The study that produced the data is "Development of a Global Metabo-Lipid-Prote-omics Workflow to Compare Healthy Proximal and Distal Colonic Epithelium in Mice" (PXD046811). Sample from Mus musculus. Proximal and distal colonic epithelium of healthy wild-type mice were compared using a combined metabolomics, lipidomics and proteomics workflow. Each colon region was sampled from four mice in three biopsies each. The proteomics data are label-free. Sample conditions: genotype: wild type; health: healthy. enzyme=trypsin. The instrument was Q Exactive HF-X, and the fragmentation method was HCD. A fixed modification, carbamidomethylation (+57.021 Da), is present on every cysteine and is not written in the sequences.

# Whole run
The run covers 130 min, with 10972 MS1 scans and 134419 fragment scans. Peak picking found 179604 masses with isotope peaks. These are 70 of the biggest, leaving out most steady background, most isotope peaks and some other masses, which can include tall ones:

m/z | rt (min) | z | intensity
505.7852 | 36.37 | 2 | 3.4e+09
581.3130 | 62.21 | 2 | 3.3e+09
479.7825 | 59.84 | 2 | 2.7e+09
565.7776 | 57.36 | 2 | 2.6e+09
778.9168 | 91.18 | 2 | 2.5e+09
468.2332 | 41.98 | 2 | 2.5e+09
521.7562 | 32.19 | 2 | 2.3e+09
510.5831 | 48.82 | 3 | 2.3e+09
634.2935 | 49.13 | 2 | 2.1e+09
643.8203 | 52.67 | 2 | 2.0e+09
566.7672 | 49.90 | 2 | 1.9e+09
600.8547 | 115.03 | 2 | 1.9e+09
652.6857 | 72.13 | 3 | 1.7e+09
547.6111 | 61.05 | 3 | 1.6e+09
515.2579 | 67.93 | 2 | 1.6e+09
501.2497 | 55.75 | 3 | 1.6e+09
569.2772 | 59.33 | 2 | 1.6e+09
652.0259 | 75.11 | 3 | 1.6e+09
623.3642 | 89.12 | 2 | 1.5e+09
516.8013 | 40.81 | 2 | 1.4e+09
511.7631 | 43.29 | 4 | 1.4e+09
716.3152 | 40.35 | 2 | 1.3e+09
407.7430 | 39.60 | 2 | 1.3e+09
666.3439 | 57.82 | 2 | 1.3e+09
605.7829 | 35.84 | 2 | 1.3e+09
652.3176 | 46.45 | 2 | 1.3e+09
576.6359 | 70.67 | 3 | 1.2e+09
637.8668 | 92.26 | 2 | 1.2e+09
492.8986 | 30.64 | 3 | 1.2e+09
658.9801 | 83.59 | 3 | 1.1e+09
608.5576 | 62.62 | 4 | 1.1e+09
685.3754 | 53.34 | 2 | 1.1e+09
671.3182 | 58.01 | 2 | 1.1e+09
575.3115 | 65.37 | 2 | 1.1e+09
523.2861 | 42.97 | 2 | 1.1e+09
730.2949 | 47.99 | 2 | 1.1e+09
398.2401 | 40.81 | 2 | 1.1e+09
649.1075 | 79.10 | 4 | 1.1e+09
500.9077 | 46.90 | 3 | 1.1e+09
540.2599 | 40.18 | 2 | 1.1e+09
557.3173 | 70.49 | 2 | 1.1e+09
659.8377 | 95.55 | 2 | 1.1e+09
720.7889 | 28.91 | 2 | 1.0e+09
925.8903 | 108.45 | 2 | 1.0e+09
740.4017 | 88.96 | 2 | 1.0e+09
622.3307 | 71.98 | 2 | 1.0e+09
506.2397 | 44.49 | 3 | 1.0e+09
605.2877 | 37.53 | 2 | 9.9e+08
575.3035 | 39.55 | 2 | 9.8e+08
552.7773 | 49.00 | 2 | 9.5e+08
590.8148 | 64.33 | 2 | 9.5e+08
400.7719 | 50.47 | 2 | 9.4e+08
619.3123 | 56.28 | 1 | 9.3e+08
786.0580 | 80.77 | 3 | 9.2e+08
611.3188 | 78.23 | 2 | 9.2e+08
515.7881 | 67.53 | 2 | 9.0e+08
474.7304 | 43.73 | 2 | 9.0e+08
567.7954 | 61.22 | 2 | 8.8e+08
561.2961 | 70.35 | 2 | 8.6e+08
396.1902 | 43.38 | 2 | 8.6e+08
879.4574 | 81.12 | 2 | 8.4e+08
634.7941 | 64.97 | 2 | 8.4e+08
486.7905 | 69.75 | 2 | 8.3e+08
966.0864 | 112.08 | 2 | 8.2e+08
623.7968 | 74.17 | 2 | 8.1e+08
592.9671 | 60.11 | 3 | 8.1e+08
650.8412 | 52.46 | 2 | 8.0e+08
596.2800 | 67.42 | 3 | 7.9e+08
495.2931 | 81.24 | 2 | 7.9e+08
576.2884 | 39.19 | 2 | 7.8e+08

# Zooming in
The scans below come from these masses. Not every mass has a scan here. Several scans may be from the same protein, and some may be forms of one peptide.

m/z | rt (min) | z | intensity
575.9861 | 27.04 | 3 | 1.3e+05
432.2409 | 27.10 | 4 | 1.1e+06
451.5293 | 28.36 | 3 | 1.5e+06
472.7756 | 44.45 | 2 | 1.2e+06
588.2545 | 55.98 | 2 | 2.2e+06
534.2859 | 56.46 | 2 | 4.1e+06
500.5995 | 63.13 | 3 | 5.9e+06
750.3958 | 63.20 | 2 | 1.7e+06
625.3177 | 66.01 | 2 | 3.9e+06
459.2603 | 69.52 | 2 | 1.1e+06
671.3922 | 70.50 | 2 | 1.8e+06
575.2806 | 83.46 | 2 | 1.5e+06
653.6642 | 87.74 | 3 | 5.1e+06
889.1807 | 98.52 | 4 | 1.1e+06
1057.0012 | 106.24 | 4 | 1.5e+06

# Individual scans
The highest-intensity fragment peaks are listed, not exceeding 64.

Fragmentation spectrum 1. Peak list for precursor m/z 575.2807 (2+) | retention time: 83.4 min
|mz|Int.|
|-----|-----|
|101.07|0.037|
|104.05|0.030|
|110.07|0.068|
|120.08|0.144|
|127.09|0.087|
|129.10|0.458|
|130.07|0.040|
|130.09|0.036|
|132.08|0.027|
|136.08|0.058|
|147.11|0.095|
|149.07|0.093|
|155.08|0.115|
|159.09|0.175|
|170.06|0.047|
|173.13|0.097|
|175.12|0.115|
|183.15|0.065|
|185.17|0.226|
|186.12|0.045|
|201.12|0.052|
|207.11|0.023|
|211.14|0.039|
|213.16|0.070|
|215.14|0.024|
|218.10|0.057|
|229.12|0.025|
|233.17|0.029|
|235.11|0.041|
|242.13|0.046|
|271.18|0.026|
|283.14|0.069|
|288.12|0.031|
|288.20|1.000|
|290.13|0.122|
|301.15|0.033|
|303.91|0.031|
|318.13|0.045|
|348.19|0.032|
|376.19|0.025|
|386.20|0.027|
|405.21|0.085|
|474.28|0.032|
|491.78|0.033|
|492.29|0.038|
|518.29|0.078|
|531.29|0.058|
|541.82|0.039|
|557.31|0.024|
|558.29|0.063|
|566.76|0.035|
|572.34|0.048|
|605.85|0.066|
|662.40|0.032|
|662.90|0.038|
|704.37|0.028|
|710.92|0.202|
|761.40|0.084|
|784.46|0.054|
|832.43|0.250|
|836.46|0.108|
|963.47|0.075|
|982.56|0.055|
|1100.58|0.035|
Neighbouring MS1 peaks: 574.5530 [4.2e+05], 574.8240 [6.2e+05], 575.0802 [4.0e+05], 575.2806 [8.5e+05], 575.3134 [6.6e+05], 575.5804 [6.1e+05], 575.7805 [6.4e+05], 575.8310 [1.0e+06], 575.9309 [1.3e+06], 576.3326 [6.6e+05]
Hits:
#1 WMAGWLGGGSK, 99%
Labelled peaks: 147.11: y1 | 348.19: y4 | 405.21: y5 | 518.29: y6 | 704.37: y7 | 761.40: y8 | 832.43: y9 | 963.47: y10 | 318.13: b2 | 129.10: y1-H2O | 130.09: y1-NH3 | 290.13: a2 | 566.76: prec-NH3²⁺ | 104.05: Imm-M | 159.09: Imm-W

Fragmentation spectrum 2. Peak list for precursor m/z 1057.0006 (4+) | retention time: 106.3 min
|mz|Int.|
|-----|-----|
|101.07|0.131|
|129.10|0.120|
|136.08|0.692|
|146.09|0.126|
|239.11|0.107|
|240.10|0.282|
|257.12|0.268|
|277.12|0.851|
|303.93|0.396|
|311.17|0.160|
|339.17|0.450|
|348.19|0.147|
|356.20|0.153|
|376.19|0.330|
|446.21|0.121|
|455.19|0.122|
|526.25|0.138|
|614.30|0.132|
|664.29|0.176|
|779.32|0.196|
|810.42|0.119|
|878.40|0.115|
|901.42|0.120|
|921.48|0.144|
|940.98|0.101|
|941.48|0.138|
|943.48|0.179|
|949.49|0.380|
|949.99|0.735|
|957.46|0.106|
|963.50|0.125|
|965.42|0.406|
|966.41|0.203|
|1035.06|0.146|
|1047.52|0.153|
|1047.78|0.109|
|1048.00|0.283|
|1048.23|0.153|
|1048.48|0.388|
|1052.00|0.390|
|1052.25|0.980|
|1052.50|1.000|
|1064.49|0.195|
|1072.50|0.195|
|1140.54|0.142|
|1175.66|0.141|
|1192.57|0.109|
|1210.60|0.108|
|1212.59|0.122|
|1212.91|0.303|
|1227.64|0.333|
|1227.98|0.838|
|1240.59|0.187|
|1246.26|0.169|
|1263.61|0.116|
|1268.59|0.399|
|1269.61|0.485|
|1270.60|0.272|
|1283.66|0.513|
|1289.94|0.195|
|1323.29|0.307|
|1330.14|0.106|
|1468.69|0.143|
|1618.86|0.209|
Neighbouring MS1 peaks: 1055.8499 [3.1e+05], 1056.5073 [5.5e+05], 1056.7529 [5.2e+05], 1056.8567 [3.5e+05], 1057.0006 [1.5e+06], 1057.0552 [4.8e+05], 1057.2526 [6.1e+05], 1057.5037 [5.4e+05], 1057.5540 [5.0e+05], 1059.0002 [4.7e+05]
Hits:
#1 QQVMTTVQNMQHESAQLQEELHQLQAQVSVDSDNNSK isolated at M+2, 65%
#2 QQVMTTVQN(+0.98)MQHESAQLQEELHQLQAQVSVDSDNNSK isolated at M+1, 10%
#3 anything else, 25%
Labelled peaks, taking the likeliest candidate: 348.19: y3 | 664.29: y6 | 779.32: y7 | 878.40: y8 | 965.42: y9 | 1064.49: y10 | 1192.57: y11 | 1263.61: y12 | 1212.59: y32³⁺ | 1246.26: y33³⁺ | 1289.94: y34³⁺ | 257.12: b2 | 356.20: b3 | 129.10: y1-H2O | 239.11: b2-H2O | 240.10: b2-NH3 | 339.17: b3-NH3 | 101.07: a1 | 1052.00: prec-H2O⁴⁺ | 1052.25: prec-NH3⁴⁺ | 1052.50: prec-NH3⁴⁺ M+1 | 1212.91: y32³⁺ M+1

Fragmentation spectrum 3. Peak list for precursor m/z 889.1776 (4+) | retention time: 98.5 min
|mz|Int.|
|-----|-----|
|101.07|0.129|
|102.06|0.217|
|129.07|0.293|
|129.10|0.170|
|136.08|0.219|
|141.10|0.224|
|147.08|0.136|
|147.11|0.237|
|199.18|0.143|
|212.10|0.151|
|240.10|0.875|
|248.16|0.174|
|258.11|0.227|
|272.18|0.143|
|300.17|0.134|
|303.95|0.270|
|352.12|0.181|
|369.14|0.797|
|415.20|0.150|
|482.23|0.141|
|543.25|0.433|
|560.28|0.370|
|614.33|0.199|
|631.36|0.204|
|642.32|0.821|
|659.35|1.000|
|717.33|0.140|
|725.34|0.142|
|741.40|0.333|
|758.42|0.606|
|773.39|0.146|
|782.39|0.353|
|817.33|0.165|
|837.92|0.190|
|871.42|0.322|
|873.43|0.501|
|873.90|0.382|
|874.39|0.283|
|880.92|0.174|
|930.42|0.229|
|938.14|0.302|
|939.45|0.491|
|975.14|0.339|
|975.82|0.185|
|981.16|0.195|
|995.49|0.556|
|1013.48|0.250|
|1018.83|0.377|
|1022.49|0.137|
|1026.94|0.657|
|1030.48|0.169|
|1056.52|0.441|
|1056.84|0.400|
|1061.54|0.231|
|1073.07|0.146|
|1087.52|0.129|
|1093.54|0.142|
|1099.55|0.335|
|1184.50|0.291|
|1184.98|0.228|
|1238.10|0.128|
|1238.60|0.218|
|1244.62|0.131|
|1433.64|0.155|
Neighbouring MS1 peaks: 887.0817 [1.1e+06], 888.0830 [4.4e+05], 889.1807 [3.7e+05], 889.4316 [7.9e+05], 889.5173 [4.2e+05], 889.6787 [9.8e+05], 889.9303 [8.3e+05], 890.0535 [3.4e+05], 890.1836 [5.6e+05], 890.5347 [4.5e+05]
Hits:
#1 EQELNQSIHENEILMAELEELDKQNQEATK, 90%
Labelled peaks: 147.11: y1 | 248.16: y2 | 773.39: y13²⁺ | 837.92: y14²⁺ | 873.43: y15²⁺ | 995.49: y17²⁺ | 1238.10: y21²⁺ | 871.42: y22³⁺ | 938.14: y24³⁺ | 1018.83: y26³⁺ | 1056.52: y27³⁺ | 1099.55: y28³⁺ | 258.11: b2 | 129.10: y1-H2O | 240.10: b2-H2O | 369.14: b3-H2O | 482.23: b4-H2O | 1433.64: b12-H2O | 717.33: b12-H2O²⁺ | 1238.60: b21-NH3²⁺ | 102.06: a1 | 101.07: Imm-Q

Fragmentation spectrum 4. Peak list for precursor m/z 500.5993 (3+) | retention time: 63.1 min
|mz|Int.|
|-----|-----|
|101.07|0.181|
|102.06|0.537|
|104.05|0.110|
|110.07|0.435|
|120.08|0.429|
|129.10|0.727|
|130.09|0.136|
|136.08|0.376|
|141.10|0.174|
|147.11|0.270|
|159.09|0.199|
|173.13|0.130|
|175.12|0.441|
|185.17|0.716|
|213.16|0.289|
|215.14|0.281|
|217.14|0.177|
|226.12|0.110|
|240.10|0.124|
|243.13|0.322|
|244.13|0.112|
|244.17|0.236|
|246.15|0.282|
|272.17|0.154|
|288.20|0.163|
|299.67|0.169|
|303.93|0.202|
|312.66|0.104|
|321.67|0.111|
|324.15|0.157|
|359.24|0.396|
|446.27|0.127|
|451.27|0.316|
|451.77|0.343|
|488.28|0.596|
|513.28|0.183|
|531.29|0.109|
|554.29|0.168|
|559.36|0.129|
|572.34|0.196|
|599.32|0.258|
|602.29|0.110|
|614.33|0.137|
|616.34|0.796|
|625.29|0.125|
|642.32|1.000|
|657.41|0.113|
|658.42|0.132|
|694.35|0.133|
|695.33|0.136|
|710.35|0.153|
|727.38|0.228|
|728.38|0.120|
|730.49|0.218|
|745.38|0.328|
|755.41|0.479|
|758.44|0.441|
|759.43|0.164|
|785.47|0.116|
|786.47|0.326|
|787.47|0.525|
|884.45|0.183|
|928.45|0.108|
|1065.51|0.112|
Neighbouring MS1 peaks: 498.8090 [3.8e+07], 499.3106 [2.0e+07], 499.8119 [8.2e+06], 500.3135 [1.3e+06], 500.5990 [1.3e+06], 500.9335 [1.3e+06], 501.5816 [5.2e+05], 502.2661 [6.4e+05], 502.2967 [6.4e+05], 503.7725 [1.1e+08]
Hits:
#1 QRVEELEQELAR, 99%
Labelled peaks: 175.12: y1 | 246.15: y2 | 359.24: y3 | 488.28: y4 | 616.34: y5 | 745.38: y6 | 513.28: b4 | 642.32: b5 | 321.67: b5²⁺ | 755.41: b6 | 884.45: b7 | 599.32: y5-NH3 | 299.67: y5-H2O²⁺ | 625.29: b5-NH3 | 312.66: b5-H2O²⁺ | 101.07: a1 | 614.33: a5 | 102.06: Imm-E

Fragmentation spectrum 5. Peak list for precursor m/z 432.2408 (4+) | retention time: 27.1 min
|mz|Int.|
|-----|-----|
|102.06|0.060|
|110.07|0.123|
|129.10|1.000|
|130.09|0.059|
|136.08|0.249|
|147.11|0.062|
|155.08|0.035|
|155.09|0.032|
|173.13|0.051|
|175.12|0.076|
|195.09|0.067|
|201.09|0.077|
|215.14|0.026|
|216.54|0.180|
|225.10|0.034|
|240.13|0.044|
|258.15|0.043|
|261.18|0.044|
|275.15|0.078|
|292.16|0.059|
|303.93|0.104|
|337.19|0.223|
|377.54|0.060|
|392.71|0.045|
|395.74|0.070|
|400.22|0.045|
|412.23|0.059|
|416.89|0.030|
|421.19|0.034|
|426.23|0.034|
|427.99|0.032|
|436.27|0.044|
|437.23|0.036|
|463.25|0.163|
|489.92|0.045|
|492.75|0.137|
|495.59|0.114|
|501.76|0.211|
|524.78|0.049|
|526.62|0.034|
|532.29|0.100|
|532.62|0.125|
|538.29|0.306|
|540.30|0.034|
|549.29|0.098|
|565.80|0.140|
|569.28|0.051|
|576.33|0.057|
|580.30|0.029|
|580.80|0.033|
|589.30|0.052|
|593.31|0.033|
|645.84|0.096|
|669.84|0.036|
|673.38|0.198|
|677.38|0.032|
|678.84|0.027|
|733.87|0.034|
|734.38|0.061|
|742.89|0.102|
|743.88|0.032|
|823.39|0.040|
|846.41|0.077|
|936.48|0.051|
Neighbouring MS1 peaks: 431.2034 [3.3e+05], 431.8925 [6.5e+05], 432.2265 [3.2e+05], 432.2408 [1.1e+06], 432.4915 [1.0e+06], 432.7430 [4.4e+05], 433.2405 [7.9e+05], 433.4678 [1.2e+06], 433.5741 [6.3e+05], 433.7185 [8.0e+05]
Hits:
#1 IKGHLEEEIKHHQK, 99%
Labelled peaks: 147.11: y1 | 412.23: y3 | 549.29: y4 | 275.15: y4²⁺ | 677.38: y5 | 395.74: y6²⁺ | 524.78: y8²⁺ | 589.30: y9²⁺ | 645.84: y10²⁺ | 742.89: y12²⁺ | 495.59: y12³⁺ | 538.29: y13³⁺ | 436.27: b4 | 936.48: b8 | 129.10: y1-H2O | 130.09: y1-NH3 | 258.15: y2-NH3 | 580.30: y9-H2O²⁺ | 733.87: y12-H2O²⁺ | 427.99: prec-NH3⁴⁺ | 102.06: Imm-E | 110.07: Imm-H | 580.80: y9-H2O²⁺ M+1

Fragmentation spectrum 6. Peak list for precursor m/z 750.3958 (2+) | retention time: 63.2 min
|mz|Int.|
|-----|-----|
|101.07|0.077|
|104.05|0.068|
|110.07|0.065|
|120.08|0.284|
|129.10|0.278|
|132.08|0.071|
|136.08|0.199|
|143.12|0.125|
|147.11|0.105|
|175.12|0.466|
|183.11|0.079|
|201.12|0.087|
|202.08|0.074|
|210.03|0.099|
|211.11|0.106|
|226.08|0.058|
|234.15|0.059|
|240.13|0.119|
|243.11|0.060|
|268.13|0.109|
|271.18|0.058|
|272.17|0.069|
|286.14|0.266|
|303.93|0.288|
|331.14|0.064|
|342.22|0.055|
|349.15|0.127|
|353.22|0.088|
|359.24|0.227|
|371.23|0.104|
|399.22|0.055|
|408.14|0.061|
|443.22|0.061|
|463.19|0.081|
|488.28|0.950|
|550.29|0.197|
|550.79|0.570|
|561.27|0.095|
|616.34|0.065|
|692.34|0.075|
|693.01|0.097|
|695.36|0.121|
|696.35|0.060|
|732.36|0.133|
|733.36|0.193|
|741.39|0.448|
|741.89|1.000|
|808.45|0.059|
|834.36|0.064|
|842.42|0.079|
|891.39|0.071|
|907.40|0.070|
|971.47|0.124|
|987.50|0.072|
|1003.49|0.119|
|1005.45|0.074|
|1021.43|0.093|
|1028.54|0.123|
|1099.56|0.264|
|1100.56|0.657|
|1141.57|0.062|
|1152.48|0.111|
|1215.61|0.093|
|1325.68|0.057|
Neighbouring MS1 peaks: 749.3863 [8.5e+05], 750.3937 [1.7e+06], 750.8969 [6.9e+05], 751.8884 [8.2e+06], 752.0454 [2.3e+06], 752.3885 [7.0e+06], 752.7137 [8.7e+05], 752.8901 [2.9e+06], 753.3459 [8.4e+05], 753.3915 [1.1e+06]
The same neutral mass as scan 4, at another charge and at about the same time. Recurring here: scan 4's y1, y3, y4 and y5.
Hits:
#1 QRVEELEQELAR, 99%
Labelled peaks: 175.12: y1 | 359.24: y3 | 488.28: y4 | 616.34: y5 | 987.50: y8 | 1215.61: y10 | 1141.57: b9 | 1325.68: b11 | 342.22: y3-NH3 | 101.07: a1 | 741.39: prec-H2O²⁺ | 741.89: prec-NH3²⁺

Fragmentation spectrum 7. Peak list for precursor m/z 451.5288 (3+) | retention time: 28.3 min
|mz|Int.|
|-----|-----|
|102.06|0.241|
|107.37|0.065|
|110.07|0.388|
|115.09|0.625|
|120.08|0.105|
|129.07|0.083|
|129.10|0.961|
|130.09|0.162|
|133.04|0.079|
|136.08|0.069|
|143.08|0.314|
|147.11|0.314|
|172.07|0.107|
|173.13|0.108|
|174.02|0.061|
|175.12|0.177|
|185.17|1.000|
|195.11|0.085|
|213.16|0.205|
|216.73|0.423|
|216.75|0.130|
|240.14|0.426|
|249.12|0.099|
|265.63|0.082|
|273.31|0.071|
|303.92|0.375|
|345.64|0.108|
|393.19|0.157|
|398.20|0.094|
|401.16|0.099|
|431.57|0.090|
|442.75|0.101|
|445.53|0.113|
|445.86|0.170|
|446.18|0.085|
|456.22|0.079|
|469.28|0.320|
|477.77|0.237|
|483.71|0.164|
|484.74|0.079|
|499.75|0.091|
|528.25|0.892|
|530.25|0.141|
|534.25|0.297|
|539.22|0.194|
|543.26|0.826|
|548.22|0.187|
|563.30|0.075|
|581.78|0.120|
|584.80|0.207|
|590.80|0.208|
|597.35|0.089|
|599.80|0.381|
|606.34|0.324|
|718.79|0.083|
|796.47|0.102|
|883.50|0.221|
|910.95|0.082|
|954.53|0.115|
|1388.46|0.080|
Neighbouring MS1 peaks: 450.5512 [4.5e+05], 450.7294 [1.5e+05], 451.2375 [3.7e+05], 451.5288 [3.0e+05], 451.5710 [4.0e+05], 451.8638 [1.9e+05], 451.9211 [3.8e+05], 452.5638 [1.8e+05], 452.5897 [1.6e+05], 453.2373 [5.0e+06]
Hits:
#1 EKEFECHSMR, 99%
Labelled peaks: 175.12: y1 | 393.19: y3 | 530.25: y4 | 265.63: y4²⁺ | 345.64: y5²⁺ | 483.71: y7²⁺ | 548.22: y8²⁺ | 534.25: b4 | 401.16: y6-H2O²⁺ | 539.22: y8-H2O²⁺ | 240.14: b2-H2O | 102.06: a1 | 445.53: prec-H2O³⁺ | 445.86: prec-NH3³⁺ | 110.07: Imm-H | 120.08: Imm-F | 133.04: Imm-C(cam)

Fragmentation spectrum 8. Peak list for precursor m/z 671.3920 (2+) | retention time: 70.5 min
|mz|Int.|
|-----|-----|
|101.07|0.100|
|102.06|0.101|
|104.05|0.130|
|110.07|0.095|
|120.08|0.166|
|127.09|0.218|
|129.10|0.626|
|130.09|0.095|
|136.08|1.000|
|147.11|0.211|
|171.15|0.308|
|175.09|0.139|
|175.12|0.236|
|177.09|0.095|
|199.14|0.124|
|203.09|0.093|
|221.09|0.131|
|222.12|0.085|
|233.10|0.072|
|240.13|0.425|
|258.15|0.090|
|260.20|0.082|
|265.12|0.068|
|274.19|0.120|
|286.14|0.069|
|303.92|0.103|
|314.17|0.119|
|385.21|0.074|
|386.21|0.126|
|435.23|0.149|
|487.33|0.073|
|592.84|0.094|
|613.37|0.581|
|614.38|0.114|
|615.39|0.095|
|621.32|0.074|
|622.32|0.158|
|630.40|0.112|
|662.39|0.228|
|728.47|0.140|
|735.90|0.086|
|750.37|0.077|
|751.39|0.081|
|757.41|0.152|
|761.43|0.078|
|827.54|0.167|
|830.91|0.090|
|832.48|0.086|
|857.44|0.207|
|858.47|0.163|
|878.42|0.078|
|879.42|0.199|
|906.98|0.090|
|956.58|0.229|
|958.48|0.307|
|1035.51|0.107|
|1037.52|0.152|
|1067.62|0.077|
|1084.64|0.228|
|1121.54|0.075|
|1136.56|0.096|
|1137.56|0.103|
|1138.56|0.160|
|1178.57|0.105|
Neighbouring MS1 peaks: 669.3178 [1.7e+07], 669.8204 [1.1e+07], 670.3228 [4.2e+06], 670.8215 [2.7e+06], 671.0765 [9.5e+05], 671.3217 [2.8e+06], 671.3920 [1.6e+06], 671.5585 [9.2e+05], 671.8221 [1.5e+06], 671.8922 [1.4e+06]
Hits:
#1 EKQEVLQNLLK, 99%
Labelled peaks: 147.11: y1 | 260.20: y2 | 487.33: y4 | 615.39: y5 | 728.47: y6 | 827.54: y7 | 956.58: y8 | 1084.64: y9 | 258.15: b2 | 386.21: b3 | 129.10: y1-H2O | 130.09: y1-NH3 | 1067.62: y9-NH3 | 240.13: b2-H2O | 102.06: a1 | 662.39: prec-H2O²⁺ | 101.07: Imm-Q

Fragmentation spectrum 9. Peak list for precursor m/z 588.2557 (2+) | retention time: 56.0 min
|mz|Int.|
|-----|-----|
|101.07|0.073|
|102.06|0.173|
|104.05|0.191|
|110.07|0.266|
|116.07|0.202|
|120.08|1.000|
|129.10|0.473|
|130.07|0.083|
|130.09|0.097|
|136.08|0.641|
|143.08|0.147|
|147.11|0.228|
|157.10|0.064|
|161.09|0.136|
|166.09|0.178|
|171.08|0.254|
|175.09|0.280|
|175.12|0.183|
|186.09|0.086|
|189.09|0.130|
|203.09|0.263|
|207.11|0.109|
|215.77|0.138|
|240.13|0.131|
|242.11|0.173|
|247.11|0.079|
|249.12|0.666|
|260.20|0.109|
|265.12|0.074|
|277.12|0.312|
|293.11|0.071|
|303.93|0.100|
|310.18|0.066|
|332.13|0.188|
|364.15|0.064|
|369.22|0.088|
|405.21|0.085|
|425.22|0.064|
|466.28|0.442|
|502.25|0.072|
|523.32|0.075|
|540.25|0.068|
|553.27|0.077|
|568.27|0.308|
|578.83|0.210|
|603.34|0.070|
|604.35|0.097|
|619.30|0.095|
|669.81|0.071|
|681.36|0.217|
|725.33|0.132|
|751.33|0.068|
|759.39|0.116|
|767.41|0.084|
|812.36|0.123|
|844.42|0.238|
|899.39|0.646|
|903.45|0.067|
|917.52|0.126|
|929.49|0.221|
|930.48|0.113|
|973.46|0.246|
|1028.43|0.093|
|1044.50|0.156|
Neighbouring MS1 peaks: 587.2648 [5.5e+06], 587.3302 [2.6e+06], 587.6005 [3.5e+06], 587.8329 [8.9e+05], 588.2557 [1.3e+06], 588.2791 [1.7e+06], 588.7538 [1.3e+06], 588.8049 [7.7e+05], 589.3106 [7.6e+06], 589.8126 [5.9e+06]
Hits:
#1 FESSGQDMFK, 99%
Labelled peaks: 147.11: y1 | 425.22: y3 | 540.25: y4 | 725.33: y6 | 812.36: y7 | 899.39: y8 | 1028.43: y9 | 277.12: b2 | 364.15: b3 | 129.10: y1-H2O | 130.09: y1-NH3 | 249.12: a2 | 101.07: Imm-Q | 102.06: Imm-E | 104.05: Imm-M | 120.08: Imm-F

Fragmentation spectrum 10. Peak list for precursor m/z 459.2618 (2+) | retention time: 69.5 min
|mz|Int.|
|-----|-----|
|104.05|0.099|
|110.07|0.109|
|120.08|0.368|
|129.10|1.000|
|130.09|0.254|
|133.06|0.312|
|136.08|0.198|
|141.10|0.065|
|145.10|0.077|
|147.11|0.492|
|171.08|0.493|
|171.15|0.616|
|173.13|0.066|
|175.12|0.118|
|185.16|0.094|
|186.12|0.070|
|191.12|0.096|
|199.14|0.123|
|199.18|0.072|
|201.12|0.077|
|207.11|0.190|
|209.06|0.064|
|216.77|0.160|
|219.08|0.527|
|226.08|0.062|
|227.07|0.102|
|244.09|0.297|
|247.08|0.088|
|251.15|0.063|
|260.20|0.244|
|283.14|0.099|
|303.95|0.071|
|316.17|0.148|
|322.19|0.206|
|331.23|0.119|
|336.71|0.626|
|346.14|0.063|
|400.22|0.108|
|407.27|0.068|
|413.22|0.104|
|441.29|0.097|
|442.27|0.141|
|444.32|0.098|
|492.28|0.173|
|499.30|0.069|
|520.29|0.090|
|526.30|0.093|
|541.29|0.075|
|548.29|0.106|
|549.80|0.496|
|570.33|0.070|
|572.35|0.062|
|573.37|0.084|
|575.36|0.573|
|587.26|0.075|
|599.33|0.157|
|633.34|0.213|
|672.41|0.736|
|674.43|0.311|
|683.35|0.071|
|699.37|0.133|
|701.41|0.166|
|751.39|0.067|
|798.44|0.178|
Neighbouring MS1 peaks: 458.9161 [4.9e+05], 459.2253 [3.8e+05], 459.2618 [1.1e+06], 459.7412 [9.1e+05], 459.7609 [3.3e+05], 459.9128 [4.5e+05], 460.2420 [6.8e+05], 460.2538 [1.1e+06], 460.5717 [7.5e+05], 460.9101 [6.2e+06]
Hits:
#1 DQVMLALK, 99%
Labelled peaks: 147.11: y1 | 260.20: y2 | 331.23: y3 | 444.32: y4 | 575.36: y5 | 674.43: y6 | 244.09: b2 | 129.10: y1-H2O | 130.09: y1-NH3 | 226.08: b2-H2O | 227.07: b2-NH3 | 316.17: internal-MLA | 104.05: Imm-M

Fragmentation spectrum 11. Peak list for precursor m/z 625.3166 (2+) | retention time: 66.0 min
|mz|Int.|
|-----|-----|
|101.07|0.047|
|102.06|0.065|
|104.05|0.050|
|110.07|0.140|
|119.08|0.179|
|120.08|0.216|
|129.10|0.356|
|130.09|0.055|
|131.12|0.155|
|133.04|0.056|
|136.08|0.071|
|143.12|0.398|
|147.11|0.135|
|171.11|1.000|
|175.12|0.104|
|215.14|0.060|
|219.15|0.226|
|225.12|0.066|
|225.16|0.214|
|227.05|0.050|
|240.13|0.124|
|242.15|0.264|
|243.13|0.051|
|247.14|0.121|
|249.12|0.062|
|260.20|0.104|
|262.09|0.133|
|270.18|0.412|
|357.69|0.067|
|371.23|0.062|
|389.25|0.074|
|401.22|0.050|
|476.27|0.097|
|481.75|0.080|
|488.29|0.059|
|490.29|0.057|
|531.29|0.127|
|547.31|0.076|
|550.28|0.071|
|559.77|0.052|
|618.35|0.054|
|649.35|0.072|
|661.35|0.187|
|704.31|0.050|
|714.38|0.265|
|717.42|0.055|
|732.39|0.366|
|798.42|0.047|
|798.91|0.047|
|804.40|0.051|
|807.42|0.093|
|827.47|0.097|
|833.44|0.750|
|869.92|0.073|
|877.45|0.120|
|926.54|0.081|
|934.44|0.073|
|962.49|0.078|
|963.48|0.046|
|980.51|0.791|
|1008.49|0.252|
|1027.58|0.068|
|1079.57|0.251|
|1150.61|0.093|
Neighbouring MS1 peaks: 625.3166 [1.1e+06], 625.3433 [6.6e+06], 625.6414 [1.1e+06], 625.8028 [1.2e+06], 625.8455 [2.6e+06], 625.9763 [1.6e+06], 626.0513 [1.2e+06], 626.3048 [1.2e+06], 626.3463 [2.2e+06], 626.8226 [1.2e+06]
Hits:
#1 LQMCVQTLEK, 90%
Labelled peaks: 147.11: y1 | 490.29: y4 | 618.35: y5 | 717.42: y6 | 877.45: y7 | 1008.49: y8 | 242.15: b2 | 129.10: y1-H2O | 130.09: y1-NH3 | 371.23: y3-H2O | 559.77: y9-H2O²⁺ | 225.12: b2-NH3 | 101.07: Imm-Q | 102.06: Imm-E | 104.05: Imm-M | 133.04: Imm-C(cam)
Looks chimeric with: VAVFTANASEIK, charge 2, m/z 625.34; its peaks: 171.11: b2 | 260.20: y2 | 270.18: b3 | 476.27: y4 | 547.31: y5 | 661.35: y6 | 732.39: y7 | 833.44: y8 | 980.51: y9 | 1079.57: y10 | 1150.61: y11

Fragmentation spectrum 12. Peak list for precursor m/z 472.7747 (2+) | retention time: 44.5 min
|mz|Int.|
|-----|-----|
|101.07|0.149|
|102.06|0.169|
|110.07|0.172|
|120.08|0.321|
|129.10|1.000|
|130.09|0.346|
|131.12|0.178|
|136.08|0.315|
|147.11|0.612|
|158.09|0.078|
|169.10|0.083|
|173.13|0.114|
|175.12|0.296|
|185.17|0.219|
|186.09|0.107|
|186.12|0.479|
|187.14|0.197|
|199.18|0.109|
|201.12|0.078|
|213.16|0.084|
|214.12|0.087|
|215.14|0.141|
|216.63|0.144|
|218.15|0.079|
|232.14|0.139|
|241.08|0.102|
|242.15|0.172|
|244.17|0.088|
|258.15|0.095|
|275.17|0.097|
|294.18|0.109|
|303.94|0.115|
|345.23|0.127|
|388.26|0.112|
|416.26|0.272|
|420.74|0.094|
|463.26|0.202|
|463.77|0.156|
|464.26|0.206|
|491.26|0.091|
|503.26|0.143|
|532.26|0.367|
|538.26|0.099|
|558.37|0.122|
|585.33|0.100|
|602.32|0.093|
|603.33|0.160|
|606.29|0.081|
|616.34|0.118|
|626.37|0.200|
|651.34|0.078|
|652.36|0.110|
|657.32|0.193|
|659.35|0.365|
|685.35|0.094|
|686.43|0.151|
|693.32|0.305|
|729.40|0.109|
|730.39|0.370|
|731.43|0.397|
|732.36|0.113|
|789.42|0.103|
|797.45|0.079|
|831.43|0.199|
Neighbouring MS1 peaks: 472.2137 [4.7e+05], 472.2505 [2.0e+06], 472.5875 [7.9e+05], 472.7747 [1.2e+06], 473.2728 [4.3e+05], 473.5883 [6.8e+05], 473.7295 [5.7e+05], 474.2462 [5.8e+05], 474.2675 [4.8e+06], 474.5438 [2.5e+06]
Hits:
#1 NVKDDLLK, 99%
Labelled peaks: 147.11: y1 | 603.33: y5 | 731.43: y6 | 214.12: b2 | 685.35: b6 | 129.10: y1-H2O | 130.09: y1-NH3 | 585.33: y5-H2O | 186.12: a2 | 463.77: prec-H2O²⁺ | 464.26: prec-NH3²⁺
Looks chimeric with: KQLAAGGVSDCLAK, charge 3, m/z 473.25; its peaks: 218.15: y2 | 491.26: y4 | 606.29: y5 | 626.37: b7 | 693.32: y6

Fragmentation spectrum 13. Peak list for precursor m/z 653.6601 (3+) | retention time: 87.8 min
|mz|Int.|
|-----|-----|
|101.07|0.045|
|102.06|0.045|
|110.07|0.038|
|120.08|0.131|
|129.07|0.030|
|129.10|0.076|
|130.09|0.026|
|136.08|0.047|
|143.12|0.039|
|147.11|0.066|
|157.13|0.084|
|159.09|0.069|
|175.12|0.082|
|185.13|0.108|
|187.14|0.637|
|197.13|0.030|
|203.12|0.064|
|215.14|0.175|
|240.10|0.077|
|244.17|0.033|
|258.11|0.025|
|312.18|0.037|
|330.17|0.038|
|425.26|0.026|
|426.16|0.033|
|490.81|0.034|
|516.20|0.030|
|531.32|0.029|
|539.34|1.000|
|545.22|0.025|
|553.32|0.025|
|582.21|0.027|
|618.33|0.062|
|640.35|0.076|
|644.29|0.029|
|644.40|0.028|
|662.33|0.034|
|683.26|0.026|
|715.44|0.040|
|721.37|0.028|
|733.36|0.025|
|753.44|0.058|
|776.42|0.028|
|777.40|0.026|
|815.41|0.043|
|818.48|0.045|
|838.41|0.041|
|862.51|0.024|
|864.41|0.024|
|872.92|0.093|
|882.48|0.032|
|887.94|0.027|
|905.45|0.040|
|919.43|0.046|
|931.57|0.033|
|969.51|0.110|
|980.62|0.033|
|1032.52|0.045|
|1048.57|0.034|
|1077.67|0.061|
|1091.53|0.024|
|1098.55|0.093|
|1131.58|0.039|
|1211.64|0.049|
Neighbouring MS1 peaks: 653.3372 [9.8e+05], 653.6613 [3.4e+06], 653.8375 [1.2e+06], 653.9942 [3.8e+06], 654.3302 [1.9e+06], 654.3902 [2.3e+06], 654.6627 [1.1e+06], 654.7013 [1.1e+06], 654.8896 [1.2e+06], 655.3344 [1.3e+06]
Hits:
#1 TLDSTTELESELSQLHR, 99%
Labelled peaks: 175.12: y1 | 312.18: y2 | 425.26: y3 | 553.32: y4 | 640.35: y5 | 753.44: y6 | 882.48: y7 | 969.51: y8 | 1098.55: y9 | 1211.64: y10 | 721.37: y12²⁺ | 815.41: y14²⁺ | 872.92: y15²⁺ | 215.14: b2 | 330.17: b3 | 662.33: y11-NH3²⁺ | 864.41: y15-NH3²⁺ | 197.13: b2-H2O | 187.14: a2 | 101.07: Imm-Q | 102.06: Imm-E | 110.07: Imm-H
Looks chimeric with: IAVGSDADVVIWDPDKMK, charge 3, m/z 653.67; its peaks: 147.11: y1 | 185.13: b2 | 618.33: y5 | 733.36: y6 | 919.43: y7 | 1032.52: y8 | 1131.58: y9

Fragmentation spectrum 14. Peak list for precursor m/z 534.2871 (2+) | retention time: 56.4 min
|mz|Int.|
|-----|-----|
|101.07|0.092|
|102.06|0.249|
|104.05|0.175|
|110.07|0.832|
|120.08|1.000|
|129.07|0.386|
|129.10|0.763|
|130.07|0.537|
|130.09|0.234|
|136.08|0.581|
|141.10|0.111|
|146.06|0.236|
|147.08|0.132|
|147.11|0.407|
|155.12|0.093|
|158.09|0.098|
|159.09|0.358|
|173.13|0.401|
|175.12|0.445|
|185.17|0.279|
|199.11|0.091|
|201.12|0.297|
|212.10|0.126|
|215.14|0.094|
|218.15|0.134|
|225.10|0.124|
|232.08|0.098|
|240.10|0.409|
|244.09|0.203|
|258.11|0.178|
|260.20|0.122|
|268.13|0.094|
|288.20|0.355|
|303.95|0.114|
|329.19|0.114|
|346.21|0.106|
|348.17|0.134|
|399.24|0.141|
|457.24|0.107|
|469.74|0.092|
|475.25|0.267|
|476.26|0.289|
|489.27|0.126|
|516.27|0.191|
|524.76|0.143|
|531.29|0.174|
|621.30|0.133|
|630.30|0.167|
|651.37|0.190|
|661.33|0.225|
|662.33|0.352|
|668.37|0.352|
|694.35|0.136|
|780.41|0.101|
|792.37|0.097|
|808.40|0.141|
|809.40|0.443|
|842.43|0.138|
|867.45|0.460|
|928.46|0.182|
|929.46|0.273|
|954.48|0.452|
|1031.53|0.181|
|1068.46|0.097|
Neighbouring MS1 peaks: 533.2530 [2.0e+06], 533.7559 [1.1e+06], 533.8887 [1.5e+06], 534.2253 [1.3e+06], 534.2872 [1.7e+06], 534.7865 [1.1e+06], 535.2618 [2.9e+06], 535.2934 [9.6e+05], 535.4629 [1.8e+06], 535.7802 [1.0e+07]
Hits:
#1 LSSEYEVIK, 99%
Labelled peaks: 147.11: y1 | 260.20: y2 | 651.37: y5 | 780.41: y6 | 867.45: y7 | 954.48: y8 | 201.12: b2 | 129.10: y1-H2O | 130.09: y1-NH3 | 173.13: a2 | 102.06: Imm-E | 136.08: Imm-Y
Looks chimeric with: EQFWEQAK, charge 2, m/z 533.25; its peaks: 218.15: y2 | 258.11: b2 | 346.21: y3 | 475.25: y4 | 661.33: y5 | 808.40: y6

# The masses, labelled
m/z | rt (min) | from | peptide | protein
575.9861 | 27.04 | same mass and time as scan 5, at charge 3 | IKGHLEEEIKHHQK | Trip11
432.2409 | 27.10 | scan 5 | IKGHLEEEIKHHQK | Trip11
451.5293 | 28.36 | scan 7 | EKEFECHSMR | Trip11
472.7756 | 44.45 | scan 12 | NVKDDLLK | Trip11
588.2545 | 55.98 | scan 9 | FESSGQDMFK | Trip11
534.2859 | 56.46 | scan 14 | LSSEYEVIK | Trip11
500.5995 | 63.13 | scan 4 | QRVEELEQELAR | Uba5
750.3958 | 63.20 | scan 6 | QRVEELEQELAR | Uba5
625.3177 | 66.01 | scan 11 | LQMCVQTLEK | Trip11
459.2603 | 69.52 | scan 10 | DQVMLALK | Trip11
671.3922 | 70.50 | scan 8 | EKQEVLQNLLK | Trip11
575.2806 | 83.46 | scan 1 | WMAGWLGGGSK | Trip11
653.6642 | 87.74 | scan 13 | TLDSTTELESELSQLHR | Trip11
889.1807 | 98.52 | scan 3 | EQELNQSIHENEILMAELEELDKQNQEATK | Trip11
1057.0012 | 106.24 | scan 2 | QQVMTTVQNMQHESAQLQEELHQLQAQVSVDSDNNSK isolated at M+2 (uncertain) | Trip11, if the peptide is right

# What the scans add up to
- Scans 1, 3, 5, 7, 8, 9, 10, 11, 12, 13 and 14: 11 peptides of Thyroid hormone receptor interactor 11 (Trip11, B2RY51). These scans cover residues 420-429, 448-456, 480-509, 638-645, 884-914, 1144-1153, 1397-1407, 1492-1501, 1544-1551 and 1828-1838 of its 1976 residues. Scan 2 may belong here too.